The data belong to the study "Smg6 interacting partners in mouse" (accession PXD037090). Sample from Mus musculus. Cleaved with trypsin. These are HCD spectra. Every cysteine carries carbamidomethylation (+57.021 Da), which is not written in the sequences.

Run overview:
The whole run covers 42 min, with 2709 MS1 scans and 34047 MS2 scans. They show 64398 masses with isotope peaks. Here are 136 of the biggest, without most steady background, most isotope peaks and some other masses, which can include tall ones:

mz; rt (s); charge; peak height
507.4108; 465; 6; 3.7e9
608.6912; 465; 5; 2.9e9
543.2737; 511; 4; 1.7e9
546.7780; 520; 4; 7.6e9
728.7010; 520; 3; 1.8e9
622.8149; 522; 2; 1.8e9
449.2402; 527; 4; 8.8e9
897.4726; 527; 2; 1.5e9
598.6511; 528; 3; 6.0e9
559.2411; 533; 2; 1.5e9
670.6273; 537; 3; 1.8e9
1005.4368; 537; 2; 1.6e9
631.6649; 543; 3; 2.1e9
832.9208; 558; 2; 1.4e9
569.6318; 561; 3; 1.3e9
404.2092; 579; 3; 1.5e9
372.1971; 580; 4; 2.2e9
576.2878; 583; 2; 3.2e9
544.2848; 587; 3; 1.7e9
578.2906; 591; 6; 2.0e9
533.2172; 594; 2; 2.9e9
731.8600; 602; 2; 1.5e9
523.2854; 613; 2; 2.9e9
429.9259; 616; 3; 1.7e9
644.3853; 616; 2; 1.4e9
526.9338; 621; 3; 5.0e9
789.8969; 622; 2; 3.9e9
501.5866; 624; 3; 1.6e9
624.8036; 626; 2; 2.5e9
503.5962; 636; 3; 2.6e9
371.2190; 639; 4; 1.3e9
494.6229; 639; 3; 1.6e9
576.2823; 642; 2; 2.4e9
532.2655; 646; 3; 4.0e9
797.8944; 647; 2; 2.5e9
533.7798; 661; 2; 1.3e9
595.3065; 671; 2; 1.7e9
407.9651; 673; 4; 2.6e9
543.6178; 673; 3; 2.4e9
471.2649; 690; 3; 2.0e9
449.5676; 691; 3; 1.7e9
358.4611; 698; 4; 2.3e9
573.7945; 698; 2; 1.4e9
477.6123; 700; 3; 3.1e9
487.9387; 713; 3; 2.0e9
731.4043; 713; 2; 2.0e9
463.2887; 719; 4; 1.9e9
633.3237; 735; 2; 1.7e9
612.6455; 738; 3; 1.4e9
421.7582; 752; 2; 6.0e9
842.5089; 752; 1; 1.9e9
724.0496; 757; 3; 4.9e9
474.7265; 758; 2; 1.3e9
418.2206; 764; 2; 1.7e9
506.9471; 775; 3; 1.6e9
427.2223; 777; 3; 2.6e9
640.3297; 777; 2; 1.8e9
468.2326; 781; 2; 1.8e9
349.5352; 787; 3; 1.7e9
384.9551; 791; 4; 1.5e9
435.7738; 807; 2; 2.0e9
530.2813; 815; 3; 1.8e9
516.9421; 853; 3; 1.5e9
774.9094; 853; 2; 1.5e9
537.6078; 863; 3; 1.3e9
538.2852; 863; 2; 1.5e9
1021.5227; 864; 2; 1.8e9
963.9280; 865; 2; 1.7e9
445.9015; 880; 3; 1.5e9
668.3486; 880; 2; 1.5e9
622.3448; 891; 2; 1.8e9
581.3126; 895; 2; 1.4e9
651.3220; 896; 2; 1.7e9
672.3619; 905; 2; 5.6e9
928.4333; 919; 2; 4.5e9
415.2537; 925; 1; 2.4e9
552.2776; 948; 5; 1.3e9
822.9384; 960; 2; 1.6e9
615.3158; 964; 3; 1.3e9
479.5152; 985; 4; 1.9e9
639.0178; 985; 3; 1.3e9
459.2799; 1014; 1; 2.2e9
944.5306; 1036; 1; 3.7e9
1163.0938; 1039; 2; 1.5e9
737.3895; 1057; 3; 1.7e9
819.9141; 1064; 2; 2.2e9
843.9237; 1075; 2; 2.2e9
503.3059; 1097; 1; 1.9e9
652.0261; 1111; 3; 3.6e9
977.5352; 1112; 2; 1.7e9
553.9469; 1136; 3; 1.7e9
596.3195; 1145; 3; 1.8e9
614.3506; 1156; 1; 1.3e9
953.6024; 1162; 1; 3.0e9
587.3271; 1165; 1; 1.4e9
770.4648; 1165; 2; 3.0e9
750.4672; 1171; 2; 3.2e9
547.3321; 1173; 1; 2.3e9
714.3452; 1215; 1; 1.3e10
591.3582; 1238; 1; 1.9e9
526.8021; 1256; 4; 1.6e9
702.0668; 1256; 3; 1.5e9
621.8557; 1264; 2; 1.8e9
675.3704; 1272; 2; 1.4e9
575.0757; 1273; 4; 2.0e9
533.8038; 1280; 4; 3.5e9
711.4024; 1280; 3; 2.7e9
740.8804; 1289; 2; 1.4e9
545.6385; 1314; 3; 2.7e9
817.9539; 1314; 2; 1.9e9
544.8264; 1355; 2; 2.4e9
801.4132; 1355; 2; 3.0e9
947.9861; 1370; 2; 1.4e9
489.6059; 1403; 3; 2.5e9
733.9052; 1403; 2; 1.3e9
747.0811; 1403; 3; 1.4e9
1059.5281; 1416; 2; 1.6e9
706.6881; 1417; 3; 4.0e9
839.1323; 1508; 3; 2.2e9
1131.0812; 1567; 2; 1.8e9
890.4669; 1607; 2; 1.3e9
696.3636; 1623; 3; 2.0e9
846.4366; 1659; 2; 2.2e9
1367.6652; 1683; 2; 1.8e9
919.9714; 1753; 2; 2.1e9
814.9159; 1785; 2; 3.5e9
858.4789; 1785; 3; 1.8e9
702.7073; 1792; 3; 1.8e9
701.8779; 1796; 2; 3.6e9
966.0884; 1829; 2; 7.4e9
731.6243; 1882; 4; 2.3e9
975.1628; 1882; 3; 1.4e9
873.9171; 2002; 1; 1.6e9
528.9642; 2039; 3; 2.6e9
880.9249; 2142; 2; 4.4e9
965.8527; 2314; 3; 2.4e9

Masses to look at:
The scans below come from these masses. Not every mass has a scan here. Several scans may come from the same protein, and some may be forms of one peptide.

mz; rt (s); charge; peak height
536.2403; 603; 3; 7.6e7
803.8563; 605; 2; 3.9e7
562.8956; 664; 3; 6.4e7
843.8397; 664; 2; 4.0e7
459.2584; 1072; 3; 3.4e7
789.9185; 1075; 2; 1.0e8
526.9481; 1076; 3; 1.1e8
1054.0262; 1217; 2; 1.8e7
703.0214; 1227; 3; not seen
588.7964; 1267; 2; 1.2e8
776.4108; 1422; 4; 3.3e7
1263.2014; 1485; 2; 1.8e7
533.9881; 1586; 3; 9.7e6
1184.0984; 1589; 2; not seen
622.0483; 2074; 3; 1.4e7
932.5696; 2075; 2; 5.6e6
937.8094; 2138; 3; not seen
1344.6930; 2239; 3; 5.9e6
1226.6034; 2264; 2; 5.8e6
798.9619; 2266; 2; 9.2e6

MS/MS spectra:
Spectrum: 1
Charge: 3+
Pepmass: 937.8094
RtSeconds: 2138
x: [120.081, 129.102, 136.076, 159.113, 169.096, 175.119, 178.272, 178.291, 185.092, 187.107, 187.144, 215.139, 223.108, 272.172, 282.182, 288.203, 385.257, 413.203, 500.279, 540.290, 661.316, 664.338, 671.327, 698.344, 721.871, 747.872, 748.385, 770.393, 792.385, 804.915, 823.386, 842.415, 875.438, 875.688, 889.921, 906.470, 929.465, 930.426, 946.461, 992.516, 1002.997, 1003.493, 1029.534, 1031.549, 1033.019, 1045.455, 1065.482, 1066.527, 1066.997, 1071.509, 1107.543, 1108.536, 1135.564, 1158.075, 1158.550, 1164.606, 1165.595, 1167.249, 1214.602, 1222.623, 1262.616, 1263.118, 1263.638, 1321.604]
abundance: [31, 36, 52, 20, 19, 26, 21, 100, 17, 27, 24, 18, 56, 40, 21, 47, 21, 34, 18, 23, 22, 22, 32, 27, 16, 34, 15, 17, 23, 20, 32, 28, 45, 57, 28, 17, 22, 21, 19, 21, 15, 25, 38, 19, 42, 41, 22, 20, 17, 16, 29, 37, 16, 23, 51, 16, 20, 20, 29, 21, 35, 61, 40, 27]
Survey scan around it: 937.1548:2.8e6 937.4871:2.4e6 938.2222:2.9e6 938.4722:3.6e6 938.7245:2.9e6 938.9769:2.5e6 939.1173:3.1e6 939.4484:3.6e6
Best candidate: TLLEKSDLEPSLDFLDSLEYDIPR isolated at M+3
Reliability: 90%
Assignments:
- 120.081: immonium F
- 136.076: immonium Y
- 175.119: y1
- 187.144: a2
- 215.139: b2
- 272.172: y2
- 385.257: y3
- 413.203: int(PSLD)
- 500.279: y4
- 770.393: b7-NH3
- 792.385: y6
- 946.461: y16-NH3++
- 992.516: y8
- 1002.997: y17-NH3++
- 1003.493: y17-NH3++ isotope
- 1029.534: b9
- 1107.543: y9

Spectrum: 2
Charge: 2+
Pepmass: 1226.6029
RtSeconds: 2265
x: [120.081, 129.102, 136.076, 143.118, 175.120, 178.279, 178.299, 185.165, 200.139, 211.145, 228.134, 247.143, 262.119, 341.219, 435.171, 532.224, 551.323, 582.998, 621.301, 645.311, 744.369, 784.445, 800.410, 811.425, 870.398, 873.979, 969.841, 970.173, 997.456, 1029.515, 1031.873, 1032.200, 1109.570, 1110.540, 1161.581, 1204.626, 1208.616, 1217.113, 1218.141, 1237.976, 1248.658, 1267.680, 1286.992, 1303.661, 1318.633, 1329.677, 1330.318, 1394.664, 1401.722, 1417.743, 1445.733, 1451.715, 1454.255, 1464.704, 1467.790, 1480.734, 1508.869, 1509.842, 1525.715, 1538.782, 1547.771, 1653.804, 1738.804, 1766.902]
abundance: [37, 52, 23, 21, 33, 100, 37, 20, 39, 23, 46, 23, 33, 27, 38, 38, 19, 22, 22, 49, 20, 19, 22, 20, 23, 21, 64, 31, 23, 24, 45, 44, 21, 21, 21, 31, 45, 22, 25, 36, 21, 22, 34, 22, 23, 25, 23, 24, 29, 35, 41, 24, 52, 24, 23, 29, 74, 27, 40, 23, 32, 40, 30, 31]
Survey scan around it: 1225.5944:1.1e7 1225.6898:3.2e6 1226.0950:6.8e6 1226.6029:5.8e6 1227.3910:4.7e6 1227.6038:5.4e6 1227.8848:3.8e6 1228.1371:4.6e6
Best candidate: [Acetyl]-MFNPLVLDSPSVIFDNGSGLCK
Reliability: 90%
Assignments:
- 120.081: immonium F
- 129.102: y1-H2O
- 435.171: b3
- 532.224: b4
- 621.301: y6
- 645.311: b5
- 744.369: b6
- 997.456: y9
- 1110.540: y10
- 1480.734: y14

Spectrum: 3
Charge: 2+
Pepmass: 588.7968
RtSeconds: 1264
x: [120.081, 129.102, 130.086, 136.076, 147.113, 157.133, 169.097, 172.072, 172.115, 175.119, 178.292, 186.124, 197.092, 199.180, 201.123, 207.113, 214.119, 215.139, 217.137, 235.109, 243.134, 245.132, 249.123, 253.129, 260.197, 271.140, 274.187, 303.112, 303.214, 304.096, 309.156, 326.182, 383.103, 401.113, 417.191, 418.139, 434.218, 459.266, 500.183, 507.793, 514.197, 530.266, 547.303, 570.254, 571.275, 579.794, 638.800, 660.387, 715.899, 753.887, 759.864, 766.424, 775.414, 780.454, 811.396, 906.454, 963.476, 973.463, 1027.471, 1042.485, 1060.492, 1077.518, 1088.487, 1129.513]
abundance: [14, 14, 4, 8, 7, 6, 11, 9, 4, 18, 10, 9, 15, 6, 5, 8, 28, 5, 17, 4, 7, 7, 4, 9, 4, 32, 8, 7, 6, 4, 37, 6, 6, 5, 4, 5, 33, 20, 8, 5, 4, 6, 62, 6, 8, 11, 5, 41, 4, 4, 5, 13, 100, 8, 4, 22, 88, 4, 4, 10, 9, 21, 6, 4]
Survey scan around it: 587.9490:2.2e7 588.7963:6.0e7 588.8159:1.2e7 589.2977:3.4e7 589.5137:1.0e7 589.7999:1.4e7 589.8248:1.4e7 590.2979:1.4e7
Best candidate: VNGMDILCVR
Reliability: 99%
Assignments:
- 172.072: int(NG)
- 175.119: y1
- 186.124: a2
- 197.092: b2-NH3
- 214.119: b2
- 253.129: b3-H2O
- 271.140: b3
- 274.187: y2
- 303.112: int(NGM)
- 304.096: int(GMD)
- 417.191: y3-NH3
- 418.139: int(NGMD)
- 434.218: y3
- 500.183: b5-NH3
- 547.303: y4
- 579.794: parent-H2O++
- 660.387: y5
- 775.414: y6
- 906.454: y7
- 963.476: y8
- 1060.492: y9-NH3
- 1077.518: y9

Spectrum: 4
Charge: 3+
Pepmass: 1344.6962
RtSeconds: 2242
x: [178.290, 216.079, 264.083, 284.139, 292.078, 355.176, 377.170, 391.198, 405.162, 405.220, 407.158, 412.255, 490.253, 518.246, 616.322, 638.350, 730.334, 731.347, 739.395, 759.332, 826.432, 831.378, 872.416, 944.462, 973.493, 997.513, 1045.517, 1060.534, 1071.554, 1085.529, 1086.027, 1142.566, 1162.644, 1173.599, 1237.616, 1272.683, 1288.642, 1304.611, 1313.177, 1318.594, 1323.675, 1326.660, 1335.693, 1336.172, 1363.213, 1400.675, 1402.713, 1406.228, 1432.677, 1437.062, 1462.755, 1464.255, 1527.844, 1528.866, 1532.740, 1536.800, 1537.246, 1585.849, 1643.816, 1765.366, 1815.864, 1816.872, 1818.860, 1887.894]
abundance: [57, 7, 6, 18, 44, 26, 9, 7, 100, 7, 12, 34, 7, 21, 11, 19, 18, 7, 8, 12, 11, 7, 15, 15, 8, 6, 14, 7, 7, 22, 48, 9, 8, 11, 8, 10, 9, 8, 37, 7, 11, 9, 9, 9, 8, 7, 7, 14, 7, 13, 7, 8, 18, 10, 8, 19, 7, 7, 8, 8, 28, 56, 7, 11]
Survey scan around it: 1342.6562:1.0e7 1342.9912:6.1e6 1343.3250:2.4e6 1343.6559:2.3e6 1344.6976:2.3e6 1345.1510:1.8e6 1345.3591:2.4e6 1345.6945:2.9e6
Best candidate: GLYGINEDVFLSVPCILGQNGISDVVKVTLTPEEEAR
Reliability: 90%
Assignments:
- 391.198: b4
- 730.334: y6
- 831.378: y7
- 944.462: y8
- 1045.517: y9
- 1071.554: y20++
- 1272.683: y11
- 1313.177: y24++
- 1406.228: y26++
- 1462.755: y27++
- 1585.849: y14

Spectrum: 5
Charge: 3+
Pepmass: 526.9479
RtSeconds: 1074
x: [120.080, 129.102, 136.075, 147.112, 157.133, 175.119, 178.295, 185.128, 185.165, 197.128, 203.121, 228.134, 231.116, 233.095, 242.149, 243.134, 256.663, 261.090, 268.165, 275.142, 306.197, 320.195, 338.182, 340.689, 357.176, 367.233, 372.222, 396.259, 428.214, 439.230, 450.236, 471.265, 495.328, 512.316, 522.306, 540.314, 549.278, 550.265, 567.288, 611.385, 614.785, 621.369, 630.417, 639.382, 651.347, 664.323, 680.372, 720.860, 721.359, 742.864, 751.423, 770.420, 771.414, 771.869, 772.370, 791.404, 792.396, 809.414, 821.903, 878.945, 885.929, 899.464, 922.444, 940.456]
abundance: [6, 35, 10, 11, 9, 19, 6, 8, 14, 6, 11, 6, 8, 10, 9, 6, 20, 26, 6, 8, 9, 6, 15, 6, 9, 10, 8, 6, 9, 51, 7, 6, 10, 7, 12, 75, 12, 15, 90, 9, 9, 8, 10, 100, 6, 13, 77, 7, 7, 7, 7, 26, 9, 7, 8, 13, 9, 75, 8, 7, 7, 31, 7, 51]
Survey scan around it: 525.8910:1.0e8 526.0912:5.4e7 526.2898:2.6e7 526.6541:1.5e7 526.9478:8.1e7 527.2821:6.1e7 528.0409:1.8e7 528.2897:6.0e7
Best candidate: SGKGPIVMELQTYR
Reliability: 99%
Assignments:
- 136.075: immonium Y
- 175.119: y1
- 203.121: int(VM-CO)
- 231.116: int(VM)
- 233.095: int(ME-CO)
- 242.149: int(LQ)
- 243.134: int(EL)
- 261.090: int(ME)
- 268.165: int(GPI)
- 275.142: y4-H2O++
- 320.195: b7++
- 338.182: y2
- 340.689: y5++
- 367.233: int(GPIV)
- 396.259: int(KGPI)
- 439.230: y3
- 450.236: b9++
- 512.316: a6
- 522.306: b6-H2O
- 540.314: b6
- 549.278: y4-H2O
- 550.265: y4-NH3
- 567.288: y4
- 611.385: a7
- 621.369: b7-H2O
- 639.382: b7
- 680.372: y5
- 770.420: b8
- 791.404: y6-H2O
- 809.414: y6
- 899.464: b9
- 922.444: y7-H2O
- 940.456: y7

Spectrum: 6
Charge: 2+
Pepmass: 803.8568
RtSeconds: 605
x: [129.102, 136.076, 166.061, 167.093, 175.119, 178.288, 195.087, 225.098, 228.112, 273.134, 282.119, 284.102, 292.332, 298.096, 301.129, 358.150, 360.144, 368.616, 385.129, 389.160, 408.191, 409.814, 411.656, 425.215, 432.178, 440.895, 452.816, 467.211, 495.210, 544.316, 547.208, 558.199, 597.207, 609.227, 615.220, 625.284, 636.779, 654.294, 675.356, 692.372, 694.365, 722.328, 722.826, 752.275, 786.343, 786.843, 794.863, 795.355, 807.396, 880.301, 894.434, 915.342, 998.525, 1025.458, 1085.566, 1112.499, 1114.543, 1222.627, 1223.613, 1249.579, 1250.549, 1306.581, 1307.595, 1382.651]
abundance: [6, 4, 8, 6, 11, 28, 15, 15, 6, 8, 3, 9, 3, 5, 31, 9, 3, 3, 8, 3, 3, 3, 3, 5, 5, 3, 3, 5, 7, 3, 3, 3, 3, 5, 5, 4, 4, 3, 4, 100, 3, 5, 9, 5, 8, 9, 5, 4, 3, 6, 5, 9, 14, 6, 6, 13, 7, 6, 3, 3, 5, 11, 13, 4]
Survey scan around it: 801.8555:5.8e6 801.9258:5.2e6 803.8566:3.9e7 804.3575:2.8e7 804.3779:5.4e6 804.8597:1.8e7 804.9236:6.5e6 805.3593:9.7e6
Best candidate: YHGHSMSDPGISYR
Reliability: 99%
Assignments:
- 136.076: immonium Y
- 167.093: int(HG-CO)
- 175.119: y1
- 195.087: int(HG)
- 273.134: a2
- 282.119: int(GHS)
- 301.129: b2
- 358.150: b3
- 408.191: y3-NH3
- 425.215: y3
- 467.211: a4
- 495.210: b4
- 625.284: y11++
- 675.356: y6-NH3
- 692.372: y6
- 722.328: y13++
- 794.863: parent-H2O++
- 795.355: parent-NH3++
- 807.396: y7
- 894.434: y8
- 915.342: b8
- 1025.458: y9
- 1112.499: y10
- 1249.579: y11
- 1306.581: y12
- 1307.595: y12 isotope
Another precursor seems to contribute: SHCHSPDIEGLQAR (2+, m/z 803.87): b2 225.098, b3 385.129, y5 544.316, y9 998.525, y12 1382.651

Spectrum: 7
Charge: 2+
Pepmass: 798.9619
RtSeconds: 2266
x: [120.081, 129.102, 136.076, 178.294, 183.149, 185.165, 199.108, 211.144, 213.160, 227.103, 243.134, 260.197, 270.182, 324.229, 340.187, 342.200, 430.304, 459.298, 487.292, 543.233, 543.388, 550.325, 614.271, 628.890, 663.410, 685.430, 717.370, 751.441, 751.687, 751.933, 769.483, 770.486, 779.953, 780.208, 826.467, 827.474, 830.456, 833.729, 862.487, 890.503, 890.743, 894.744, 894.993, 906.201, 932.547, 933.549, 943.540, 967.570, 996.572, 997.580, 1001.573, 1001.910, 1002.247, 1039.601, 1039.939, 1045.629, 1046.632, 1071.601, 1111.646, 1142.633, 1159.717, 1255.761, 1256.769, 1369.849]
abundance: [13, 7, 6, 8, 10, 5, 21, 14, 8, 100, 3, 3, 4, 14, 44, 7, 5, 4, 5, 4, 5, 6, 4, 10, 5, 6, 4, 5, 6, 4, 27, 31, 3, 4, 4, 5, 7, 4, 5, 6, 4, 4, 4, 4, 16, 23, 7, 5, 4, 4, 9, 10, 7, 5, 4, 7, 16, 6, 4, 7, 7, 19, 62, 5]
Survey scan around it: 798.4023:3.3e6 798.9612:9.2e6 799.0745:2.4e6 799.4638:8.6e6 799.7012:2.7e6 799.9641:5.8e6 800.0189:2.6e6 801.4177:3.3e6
Best candidate: VLELAQLLDQIWR
Reliability: 90%
Assignments:
- 185.165: a2
- 213.160: b2
- 342.200: b3
- 717.370: y5
- 830.456: y6
- 943.540: y7
- 1071.601: y8
- 1142.633: y9

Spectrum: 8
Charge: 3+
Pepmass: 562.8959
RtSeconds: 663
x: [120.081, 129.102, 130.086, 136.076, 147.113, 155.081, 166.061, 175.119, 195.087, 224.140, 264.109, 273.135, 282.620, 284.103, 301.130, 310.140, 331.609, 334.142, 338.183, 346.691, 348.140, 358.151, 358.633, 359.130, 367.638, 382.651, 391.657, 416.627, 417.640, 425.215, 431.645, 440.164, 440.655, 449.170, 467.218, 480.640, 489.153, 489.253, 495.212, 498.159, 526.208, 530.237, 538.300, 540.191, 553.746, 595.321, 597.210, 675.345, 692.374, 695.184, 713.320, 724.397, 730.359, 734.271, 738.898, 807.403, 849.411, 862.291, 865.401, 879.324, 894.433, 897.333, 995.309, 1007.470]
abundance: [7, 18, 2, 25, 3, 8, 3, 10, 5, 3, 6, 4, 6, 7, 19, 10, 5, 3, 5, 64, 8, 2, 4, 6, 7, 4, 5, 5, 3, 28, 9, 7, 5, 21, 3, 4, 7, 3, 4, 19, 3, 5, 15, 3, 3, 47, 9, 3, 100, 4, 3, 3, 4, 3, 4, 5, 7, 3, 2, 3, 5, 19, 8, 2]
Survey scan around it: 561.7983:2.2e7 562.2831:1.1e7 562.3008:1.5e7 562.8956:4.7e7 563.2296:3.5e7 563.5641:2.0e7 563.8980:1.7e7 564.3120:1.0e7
Relative to scan 6, the neutral mass is about 79.97 Da heavier. Recurring here: scan 6's b2, b3, b4, y1, y3, y6, y7 and y8. Shifted by that mass: scan 6's b8 to 995.309.
Best candidate: YHGHS[Phospho]MSDPGISYR
Reliability: 99%
Assignments:
- 136.076: immonium Y
- 155.081: int(PG)
- 175.119: y1
- 195.087: int(HG)
- 273.135: a2
- 282.620: b5-H3PO4++
- 301.130: b2
- 331.609: b5++
- 338.183: y2
- 346.691: y6++
- 348.140: b6-H3PO4++
- 358.151: b3
- 391.657: b7-H3PO4++
- 425.215: y3
- 431.645: b7-H2O++
- 449.170: b8-H3PO4++
- 467.218: a4
- 489.153: b8-H2O++
- 495.212: b4
- 498.159: b8++
- 526.208: b10-H3PO4++
- 530.237: parent-H3PO4+++
- 538.300: y4
- 595.321: y5
- 675.345: y6-NH3
- 692.374: y6
- 713.320: y13-H3PO4++
- 807.403: y7
- 894.433: y8
- 897.333: b8-H3PO4
- 995.309: b8
- 1007.470: y9-H2O

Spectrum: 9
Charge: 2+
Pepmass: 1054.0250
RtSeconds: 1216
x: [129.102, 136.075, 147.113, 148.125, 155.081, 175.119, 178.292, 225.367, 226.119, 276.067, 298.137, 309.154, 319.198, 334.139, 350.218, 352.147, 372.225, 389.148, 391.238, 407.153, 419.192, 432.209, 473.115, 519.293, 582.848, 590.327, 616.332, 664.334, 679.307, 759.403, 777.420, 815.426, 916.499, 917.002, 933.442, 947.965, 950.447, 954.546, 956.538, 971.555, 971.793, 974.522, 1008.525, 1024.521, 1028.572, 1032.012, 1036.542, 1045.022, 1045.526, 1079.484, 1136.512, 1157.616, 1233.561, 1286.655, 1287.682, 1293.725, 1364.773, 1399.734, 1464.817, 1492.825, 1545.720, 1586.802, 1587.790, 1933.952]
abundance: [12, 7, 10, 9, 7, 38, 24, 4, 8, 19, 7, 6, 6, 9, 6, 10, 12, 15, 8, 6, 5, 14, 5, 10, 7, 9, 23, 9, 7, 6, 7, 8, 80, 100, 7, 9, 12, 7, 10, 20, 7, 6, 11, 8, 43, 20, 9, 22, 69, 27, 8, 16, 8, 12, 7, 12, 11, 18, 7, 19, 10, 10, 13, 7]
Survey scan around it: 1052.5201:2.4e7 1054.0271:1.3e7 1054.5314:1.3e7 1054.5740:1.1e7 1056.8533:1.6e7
Best candidate: CDLYRLEEGPPTSTVLTR
Reliability: 99%
Assignments:
- 136.075: immonium Y
- 155.081: int(GP)
- 175.119: y1
- 276.067: b2
- 372.225: y3-NH3
- 389.148: b3
- 916.499: y16++
- 917.002: y16++ isotope
- 950.447: b7
- 971.555: y9
- 1028.572: y10
- 1045.022: parent-H2O++
- 1045.526: parent-NH3++
- 1079.484: b8
- 1136.512: b9
- 1157.616: y11
- 1233.561: b10
- 1286.655: y12
- 1399.734: y13

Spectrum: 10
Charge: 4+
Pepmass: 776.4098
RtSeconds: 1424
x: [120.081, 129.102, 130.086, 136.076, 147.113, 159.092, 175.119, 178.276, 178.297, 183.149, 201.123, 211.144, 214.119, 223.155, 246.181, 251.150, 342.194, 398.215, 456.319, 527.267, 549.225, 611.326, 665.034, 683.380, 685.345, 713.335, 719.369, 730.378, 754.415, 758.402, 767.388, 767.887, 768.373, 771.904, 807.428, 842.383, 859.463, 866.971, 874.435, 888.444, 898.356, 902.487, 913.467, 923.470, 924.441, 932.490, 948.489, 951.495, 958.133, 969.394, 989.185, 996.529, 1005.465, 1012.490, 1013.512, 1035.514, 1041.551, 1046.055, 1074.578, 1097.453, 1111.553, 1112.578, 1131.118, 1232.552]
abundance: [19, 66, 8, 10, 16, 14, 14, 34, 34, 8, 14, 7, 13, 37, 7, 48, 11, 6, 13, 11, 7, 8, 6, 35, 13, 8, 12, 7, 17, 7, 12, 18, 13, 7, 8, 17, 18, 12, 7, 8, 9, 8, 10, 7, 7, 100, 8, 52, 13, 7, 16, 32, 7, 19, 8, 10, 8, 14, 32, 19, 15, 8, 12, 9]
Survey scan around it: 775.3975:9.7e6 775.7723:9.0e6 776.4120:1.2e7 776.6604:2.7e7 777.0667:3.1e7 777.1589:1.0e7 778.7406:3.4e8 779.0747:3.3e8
Best candidate: HLFEWELGVKPCERPVLVTEPSLNPR
Reliability: 99%
Assignments:
- 120.081: immonium F
- 159.092: immonium W
- 175.119: y1
- 201.123: int(VT)
- 223.155: a2
- 251.150: b2
- 342.194: y6++
- 398.215: b3
- 527.267: b4
- 611.326: b10-H2O++
- 683.380: y6
- 685.345: a5
- 713.335: b5
- 754.415: y20+++
- 771.904: parent-H2O++++
- 807.428: b20+++
- 842.383: b6
- 859.463: y22+++
- 902.487: y23+++
- 913.467: y8
- 923.470: y16-H2O++
- 932.490: y16++
- 951.495: y24+++
- 989.185: y25+++
- 996.529: y17++
- 1012.490: b8
- 1046.055: b17++
- 1074.578: y19++
- 1111.553: b9
- 1131.118: y20++

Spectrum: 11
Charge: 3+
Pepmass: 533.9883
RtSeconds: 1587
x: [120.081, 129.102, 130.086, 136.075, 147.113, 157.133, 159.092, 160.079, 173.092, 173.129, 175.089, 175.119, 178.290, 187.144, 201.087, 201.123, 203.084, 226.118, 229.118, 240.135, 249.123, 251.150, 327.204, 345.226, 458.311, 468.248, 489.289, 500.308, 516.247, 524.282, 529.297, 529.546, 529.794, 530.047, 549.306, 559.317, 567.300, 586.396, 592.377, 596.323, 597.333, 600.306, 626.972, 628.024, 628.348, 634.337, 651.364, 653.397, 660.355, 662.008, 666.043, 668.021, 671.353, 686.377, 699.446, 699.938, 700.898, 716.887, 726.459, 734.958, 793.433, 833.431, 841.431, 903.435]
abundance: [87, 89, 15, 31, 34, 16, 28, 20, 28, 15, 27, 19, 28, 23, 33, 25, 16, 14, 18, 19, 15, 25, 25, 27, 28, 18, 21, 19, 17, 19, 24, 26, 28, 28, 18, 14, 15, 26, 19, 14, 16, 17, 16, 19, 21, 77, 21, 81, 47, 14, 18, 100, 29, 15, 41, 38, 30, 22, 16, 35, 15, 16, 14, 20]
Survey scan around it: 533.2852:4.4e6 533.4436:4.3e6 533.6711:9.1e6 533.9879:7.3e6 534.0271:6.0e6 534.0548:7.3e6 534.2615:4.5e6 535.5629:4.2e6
Best candidate: MATLKDQLIVNLLK
Reliability: 90%
Assignments:
- 129.102: y1-H2O
- 130.086: y1-NH3
- 147.113: y1
- 175.089: a2
- 187.144: y3++
- 203.084: b2
- 586.396: y5
- 592.377: y10++
- 699.446: y12++
- 734.958: y13++

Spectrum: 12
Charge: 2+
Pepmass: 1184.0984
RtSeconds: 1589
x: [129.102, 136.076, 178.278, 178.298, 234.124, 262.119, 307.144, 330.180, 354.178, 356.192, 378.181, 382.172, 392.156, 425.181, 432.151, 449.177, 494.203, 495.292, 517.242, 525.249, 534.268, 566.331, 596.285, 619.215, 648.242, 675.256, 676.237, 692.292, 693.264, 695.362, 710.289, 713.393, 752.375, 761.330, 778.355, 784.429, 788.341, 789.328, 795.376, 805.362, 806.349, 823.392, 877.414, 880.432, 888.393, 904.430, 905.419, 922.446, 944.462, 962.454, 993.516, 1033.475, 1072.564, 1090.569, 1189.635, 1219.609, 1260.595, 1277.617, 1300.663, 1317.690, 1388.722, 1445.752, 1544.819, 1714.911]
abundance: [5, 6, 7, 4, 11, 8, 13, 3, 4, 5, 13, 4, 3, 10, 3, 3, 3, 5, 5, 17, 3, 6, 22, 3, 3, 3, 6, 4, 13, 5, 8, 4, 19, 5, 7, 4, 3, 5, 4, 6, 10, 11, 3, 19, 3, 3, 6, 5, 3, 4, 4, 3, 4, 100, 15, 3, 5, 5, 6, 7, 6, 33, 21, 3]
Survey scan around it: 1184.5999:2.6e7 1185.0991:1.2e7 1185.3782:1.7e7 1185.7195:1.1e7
Best candidate: NFYGGNGIVGAQVPLGAGVAFACK
Reliability: 99%
Assignments:
- 129.102: y1-H2O
- 136.076: immonium Y
- 234.124: a2
- 262.119: b2
- 307.144: y2
- 356.192: int(VGAQ)
- 378.181: y3
- 392.156: int(YGGN)
- 425.181: b3
- 495.292: int(PLGAGV)
- 525.249: y4
- 596.285: y5
- 693.264: b7-NH3
- 695.362: y6
- 710.289: b7
- 752.375: y7
- 805.362: b8-H2O
- 806.349: b8-NH3
- 880.432: y9
- 904.430: b9-H2O
- 905.419: b9-NH3
- 922.446: b9
- 993.516: y10
- 1033.475: b11-NH3
- 1090.569: y11
- 1189.635: y12
- 1260.595: b13-NH3
- 1277.617: b13
- 1300.663: y13-NH3
- 1317.690: y13
- 1388.722: y14
- 1445.752: y15
- 1544.819: y16
- 1714.911: y18

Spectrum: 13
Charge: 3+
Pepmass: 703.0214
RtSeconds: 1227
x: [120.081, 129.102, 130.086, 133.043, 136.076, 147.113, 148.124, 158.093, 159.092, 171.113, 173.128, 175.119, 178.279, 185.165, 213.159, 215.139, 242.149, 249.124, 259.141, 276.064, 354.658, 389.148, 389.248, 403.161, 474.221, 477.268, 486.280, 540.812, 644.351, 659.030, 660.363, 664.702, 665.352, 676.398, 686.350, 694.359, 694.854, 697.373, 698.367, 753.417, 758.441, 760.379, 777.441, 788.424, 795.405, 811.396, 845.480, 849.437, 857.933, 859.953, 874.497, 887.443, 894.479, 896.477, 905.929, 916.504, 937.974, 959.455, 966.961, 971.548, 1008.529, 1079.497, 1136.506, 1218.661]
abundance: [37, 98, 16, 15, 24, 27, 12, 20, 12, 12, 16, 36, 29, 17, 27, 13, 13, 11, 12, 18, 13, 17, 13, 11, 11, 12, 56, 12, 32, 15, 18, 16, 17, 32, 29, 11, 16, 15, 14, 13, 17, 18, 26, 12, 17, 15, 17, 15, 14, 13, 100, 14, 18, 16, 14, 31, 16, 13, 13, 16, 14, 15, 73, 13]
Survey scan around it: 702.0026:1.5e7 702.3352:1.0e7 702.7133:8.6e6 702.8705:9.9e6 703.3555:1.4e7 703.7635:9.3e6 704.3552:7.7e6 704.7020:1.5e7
Same neutral mass as scan 9, at another charge and at about the same time. Shared peaks include scan 9's b2, b3, b8, b9, y1, y9 and y16++.
Best candidate: CDLYRLEEGPPTSTVLTR
Reliability: 99%
Assignments:
- 133.043: a1
- 136.076: immonium Y
- 158.093: y1-NH3
- 175.119: y1
- 185.165: int(VL-CO)
- 213.159: int(VL)
- 215.139: int(LT)
- 259.141: y2-NH3
- 276.064: b2
- 354.658: b5++
- 389.148: b3
- 389.248: y3
- 477.268: y9-H2O++
- 486.280: y9++
- 676.398: y6
- 777.441: y7
- 859.953: y15++
- 874.497: y8
- 916.504: y16++
- 966.961: b17++
- 971.548: y9
- 1079.497: b8
- 1136.506: b9

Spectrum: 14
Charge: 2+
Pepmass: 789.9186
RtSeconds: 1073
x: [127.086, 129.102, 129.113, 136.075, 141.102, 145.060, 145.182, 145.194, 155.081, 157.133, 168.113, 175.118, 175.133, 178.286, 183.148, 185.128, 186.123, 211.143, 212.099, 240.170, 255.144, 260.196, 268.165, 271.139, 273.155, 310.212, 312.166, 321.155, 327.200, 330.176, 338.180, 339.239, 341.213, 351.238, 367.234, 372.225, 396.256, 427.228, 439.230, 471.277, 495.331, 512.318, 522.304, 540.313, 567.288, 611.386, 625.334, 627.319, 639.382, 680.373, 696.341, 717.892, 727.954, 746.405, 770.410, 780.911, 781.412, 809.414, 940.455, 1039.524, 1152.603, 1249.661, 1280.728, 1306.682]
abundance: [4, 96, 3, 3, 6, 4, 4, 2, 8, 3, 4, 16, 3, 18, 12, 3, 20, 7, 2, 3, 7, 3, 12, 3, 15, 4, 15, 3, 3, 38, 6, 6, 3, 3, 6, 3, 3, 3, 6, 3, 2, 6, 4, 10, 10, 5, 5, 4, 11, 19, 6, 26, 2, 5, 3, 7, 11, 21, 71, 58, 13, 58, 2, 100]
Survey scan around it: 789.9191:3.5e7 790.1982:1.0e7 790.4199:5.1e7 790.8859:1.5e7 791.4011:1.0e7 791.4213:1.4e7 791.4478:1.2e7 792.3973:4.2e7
The same neutral mass as scan 5, in a different charge state and at about the same time. Recurring here: that scan's b7, y1, y2, y3, y4, y5, y6 and y7.
Best candidate: SGKGPIVMELQTYR
Reliability: 99%
Assignments:
- 127.086: int(GP-CO)
- 129.113: immonium R
- 136.075: immonium Y
- 145.060: b2
- 155.081: int(GP)
- 175.118: y1
- 183.148: int(PI-CO)
- 186.123: int(GK)
- 211.143: int(PI)
- 255.144: b3-H2O
- 268.165: int(GPI)
- 273.155: b3
- 310.212: int(PIV)
- 312.166: b4-H2O
- 321.155: y2-NH3
- 330.176: b4
- 338.180: y2
- 367.234: int(GPIV)
- 427.228: b5
- 439.230: y3
- 512.318: a6
- 522.304: b6-H2O
- 540.313: b6
- 567.288: y4
- 611.386: a7
- 625.334: y10++
- 639.382: b7
- 680.373: y5
- 717.892: y12++
- 746.405: y13++
- 780.911: parent-H2O++
- 781.412: parent-NH3++
- 809.414: y6
- 940.455: y7
- 1039.524: y8
- 1152.603: y9
- 1249.661: y10
- 1306.682: y11

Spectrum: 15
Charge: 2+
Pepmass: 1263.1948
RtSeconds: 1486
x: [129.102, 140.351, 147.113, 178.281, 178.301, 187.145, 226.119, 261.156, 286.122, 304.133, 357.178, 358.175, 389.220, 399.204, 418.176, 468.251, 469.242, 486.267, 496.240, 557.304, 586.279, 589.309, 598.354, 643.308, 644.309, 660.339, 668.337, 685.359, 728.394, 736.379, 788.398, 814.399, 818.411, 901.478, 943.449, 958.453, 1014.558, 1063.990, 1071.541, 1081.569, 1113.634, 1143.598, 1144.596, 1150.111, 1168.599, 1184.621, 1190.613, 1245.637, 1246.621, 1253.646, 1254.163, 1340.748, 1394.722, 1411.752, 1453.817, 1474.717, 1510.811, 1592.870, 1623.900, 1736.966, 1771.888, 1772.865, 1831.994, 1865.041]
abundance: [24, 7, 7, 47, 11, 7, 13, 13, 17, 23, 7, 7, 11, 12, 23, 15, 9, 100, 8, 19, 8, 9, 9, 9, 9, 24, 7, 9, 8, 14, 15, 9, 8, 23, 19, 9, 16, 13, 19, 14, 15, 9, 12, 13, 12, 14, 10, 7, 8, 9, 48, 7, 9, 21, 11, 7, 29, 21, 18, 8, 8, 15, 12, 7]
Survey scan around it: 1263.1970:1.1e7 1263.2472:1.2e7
Best candidate: MATLKDQLIVNLLKEEQAPQNK isolated at M+1
Reliability: 99%
Assignments:
- 129.102: y1-H2O
- 147.113: y1
- 226.119: int(PQ)
- 261.156: y2
- 286.122: b3-H2O
- 304.133: b3
- 357.178: int(DQL)
- 389.220: y3
- 399.204: b4-H2O
- 469.242: y4-NH3
- 486.267: y4
- 557.304: y5
- 643.308: b6-NH3
- 644.309: b6-NH3 isotope
- 660.339: b6
- 668.337: y6-NH3
- 685.359: y6
- 788.398: b7
- 814.399: y7
- 901.478: b8
- 943.449: y8
- 1014.558: b9
- 1071.541: y9
- 1113.634: b10
- 1184.621: y10
- 1254.163: parent-NH3++
- 1340.748: b12
- 1394.722: y12-NH3
- 1411.752: y12
- 1510.811: y13
- 1623.900: y14
- 1736.966: y15
- 1865.041: y16

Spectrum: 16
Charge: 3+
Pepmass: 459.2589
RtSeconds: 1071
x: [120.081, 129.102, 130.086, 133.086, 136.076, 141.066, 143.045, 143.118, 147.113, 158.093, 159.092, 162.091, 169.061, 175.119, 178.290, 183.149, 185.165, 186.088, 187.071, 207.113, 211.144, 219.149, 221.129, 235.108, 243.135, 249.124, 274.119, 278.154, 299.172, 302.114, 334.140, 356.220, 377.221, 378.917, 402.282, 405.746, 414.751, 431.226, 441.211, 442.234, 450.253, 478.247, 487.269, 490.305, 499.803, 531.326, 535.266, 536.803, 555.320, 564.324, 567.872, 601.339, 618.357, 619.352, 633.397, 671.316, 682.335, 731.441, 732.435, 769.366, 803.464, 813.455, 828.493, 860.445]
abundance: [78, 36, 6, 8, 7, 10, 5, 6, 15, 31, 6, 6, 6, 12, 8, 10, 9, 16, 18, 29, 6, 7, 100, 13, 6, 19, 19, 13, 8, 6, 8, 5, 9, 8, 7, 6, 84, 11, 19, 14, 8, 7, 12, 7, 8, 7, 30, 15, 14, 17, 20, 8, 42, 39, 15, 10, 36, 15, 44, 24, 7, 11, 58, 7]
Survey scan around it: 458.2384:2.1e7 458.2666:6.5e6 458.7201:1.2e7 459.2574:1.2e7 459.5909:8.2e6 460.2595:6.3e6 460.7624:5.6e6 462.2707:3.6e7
Best candidate: TFEGLPLSEVRK
Reliability: 99%
Assignments:
- 120.081: immonium F
- 129.102: y1-H2O
- 130.086: y1-NH3
- 147.113: y1
- 169.061: int(EG-H2O)
- 183.149: int(LP-CO)
- 187.071: int(EG)
- 211.144: int(LP)
- 221.129: a2
- 249.124: b2
- 334.140: int(FEG)
- 402.282: y3
- 405.746: y7-H2O++
- 414.751: y7++
- 499.803: y9++
- 531.326: y4
- 555.320: y10-H2O++
- 564.324: y10++
- 618.357: y5
- 731.441: y6
- 828.493: y7

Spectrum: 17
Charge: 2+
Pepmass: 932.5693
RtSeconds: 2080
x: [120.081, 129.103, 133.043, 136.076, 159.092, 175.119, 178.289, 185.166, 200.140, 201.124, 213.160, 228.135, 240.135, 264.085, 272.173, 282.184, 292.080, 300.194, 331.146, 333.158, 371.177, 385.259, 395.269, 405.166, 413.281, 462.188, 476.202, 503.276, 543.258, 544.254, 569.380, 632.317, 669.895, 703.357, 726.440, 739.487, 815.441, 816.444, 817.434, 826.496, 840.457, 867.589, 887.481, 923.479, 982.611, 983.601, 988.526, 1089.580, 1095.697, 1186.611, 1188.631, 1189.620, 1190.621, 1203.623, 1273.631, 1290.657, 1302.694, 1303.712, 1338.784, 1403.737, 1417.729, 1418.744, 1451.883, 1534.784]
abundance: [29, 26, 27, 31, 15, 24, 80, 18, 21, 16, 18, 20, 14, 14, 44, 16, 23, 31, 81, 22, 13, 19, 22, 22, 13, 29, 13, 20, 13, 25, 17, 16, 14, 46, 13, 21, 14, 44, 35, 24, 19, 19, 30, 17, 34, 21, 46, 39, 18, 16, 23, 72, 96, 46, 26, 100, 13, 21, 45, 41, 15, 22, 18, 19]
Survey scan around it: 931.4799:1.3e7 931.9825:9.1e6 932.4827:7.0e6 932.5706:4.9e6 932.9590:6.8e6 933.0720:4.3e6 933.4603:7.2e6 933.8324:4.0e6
Best candidate: LVSIIDQIDKAVAIIPR
Reliability: 99%
Assignments:
- 175.119: y1
- 185.166: a2
- 213.160: b2
- 272.173: y2
- 282.184: b3-H2O
- 300.194: b3
- 385.259: y3
- 395.269: b4-H2O
- 413.281: b4
- 569.380: y5
- 669.895: y12++
- 726.440: y13++
- 739.487: y7
- 826.496: y15++
- 867.589: y8
- 982.611: y9
- 1095.697: y10
- 1338.784: y12
Another precursor seems to contribute: AVCMLSNTTAIAEAWAR (2+, m/z 932.96): b3 331.146, b4 462.188, y4 503.276, y5 632.317, y6 703.357, y7 816.444, y8 887.481, y9 988.526, y10 1089.580, y11 1203.623, y12 1290.657, y13 1403.737, y14 1534.784

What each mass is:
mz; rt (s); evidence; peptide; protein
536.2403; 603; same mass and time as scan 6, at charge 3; YHGHSMSDPGISYR; Pdha2
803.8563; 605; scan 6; YHGHSMSDPGISYR; Pdha2
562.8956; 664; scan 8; YHGHS[Phospho]MSDPGISYR; Pdha2
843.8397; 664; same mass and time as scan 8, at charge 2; YHGHS[Phospho]MSDPGISYR; Pdha2
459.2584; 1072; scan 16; TFEGLPLSEVRK; Rsph9
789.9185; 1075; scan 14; SGKGPIVMELQTYR; Pdha2
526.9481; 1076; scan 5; SGKGPIVMELQTYR; Pdha2
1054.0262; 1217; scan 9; CDLYRLEEGPPTSTVLTR; Pdha2
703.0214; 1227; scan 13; CDLYRLEEGPPTSTVLTR; Pdha2
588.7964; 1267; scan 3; VNGMDILCVR; Pdha2
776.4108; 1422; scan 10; HLFEWELGVKPCERPVLVTEPSLNPR; Actrt2
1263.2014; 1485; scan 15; MATLKDQLIVNLLKEEQAPQNK isolated at M+1; Ldha
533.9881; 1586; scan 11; MATLKDQLIVNLLK; Ldha
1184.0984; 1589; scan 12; NFYGGNGIVGAQVPLGAGVAFACK; Pdha2
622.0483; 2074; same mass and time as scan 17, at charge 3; LVSIIDQIDKAVAIIPR; Rsph9
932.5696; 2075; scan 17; LVSIIDQIDKAVAIIPR; Rsph9
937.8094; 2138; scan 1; TLLEKSDLEPSLDFLDSLEYDIPR isolated at M+3; Rsph9
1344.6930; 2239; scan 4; GLYGINEDVFLSVPCILGQNGISDVVKVTLTPEEEAR; Ldha
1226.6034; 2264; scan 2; [Acetyl]-MFNPLVLDSPSVIFDNGSGLCK; Actrt2
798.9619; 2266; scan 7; VLELAQLLDQIWR; Cpsf2

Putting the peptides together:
- Scans 1, 16 and 17: 3 peptides of Radial spoke head protein 9 homolog (Rsph9, Q9D9V4). These scans cover residues 140-156, 172-183 and 200-223 of its 276 residues.
- Scans 2 and 10: 2 peptides of Actin-related protein T2 (Actrt2, Q9D9L5). These scans cover residues 1-22 and 92-117 of its 377 residues.
- Scans 3, 5, 6, 8, 9, 12, 13 and 14: 5 peptides of Pyruvate dehydrogenase E1 component subunit alpha, testis-specific form, mitochondrial (Pdha2, P35487). These scans cover residues 42-59, 160-183, 255-264 and 276-303 of its 391 residues.
- Scans 4, 11 and 15: 3 peptides of L-lactate dehydrogenase A chain (Ldha, P06151). These scans cover residues 1-22 and 279-315 of its 332 residues.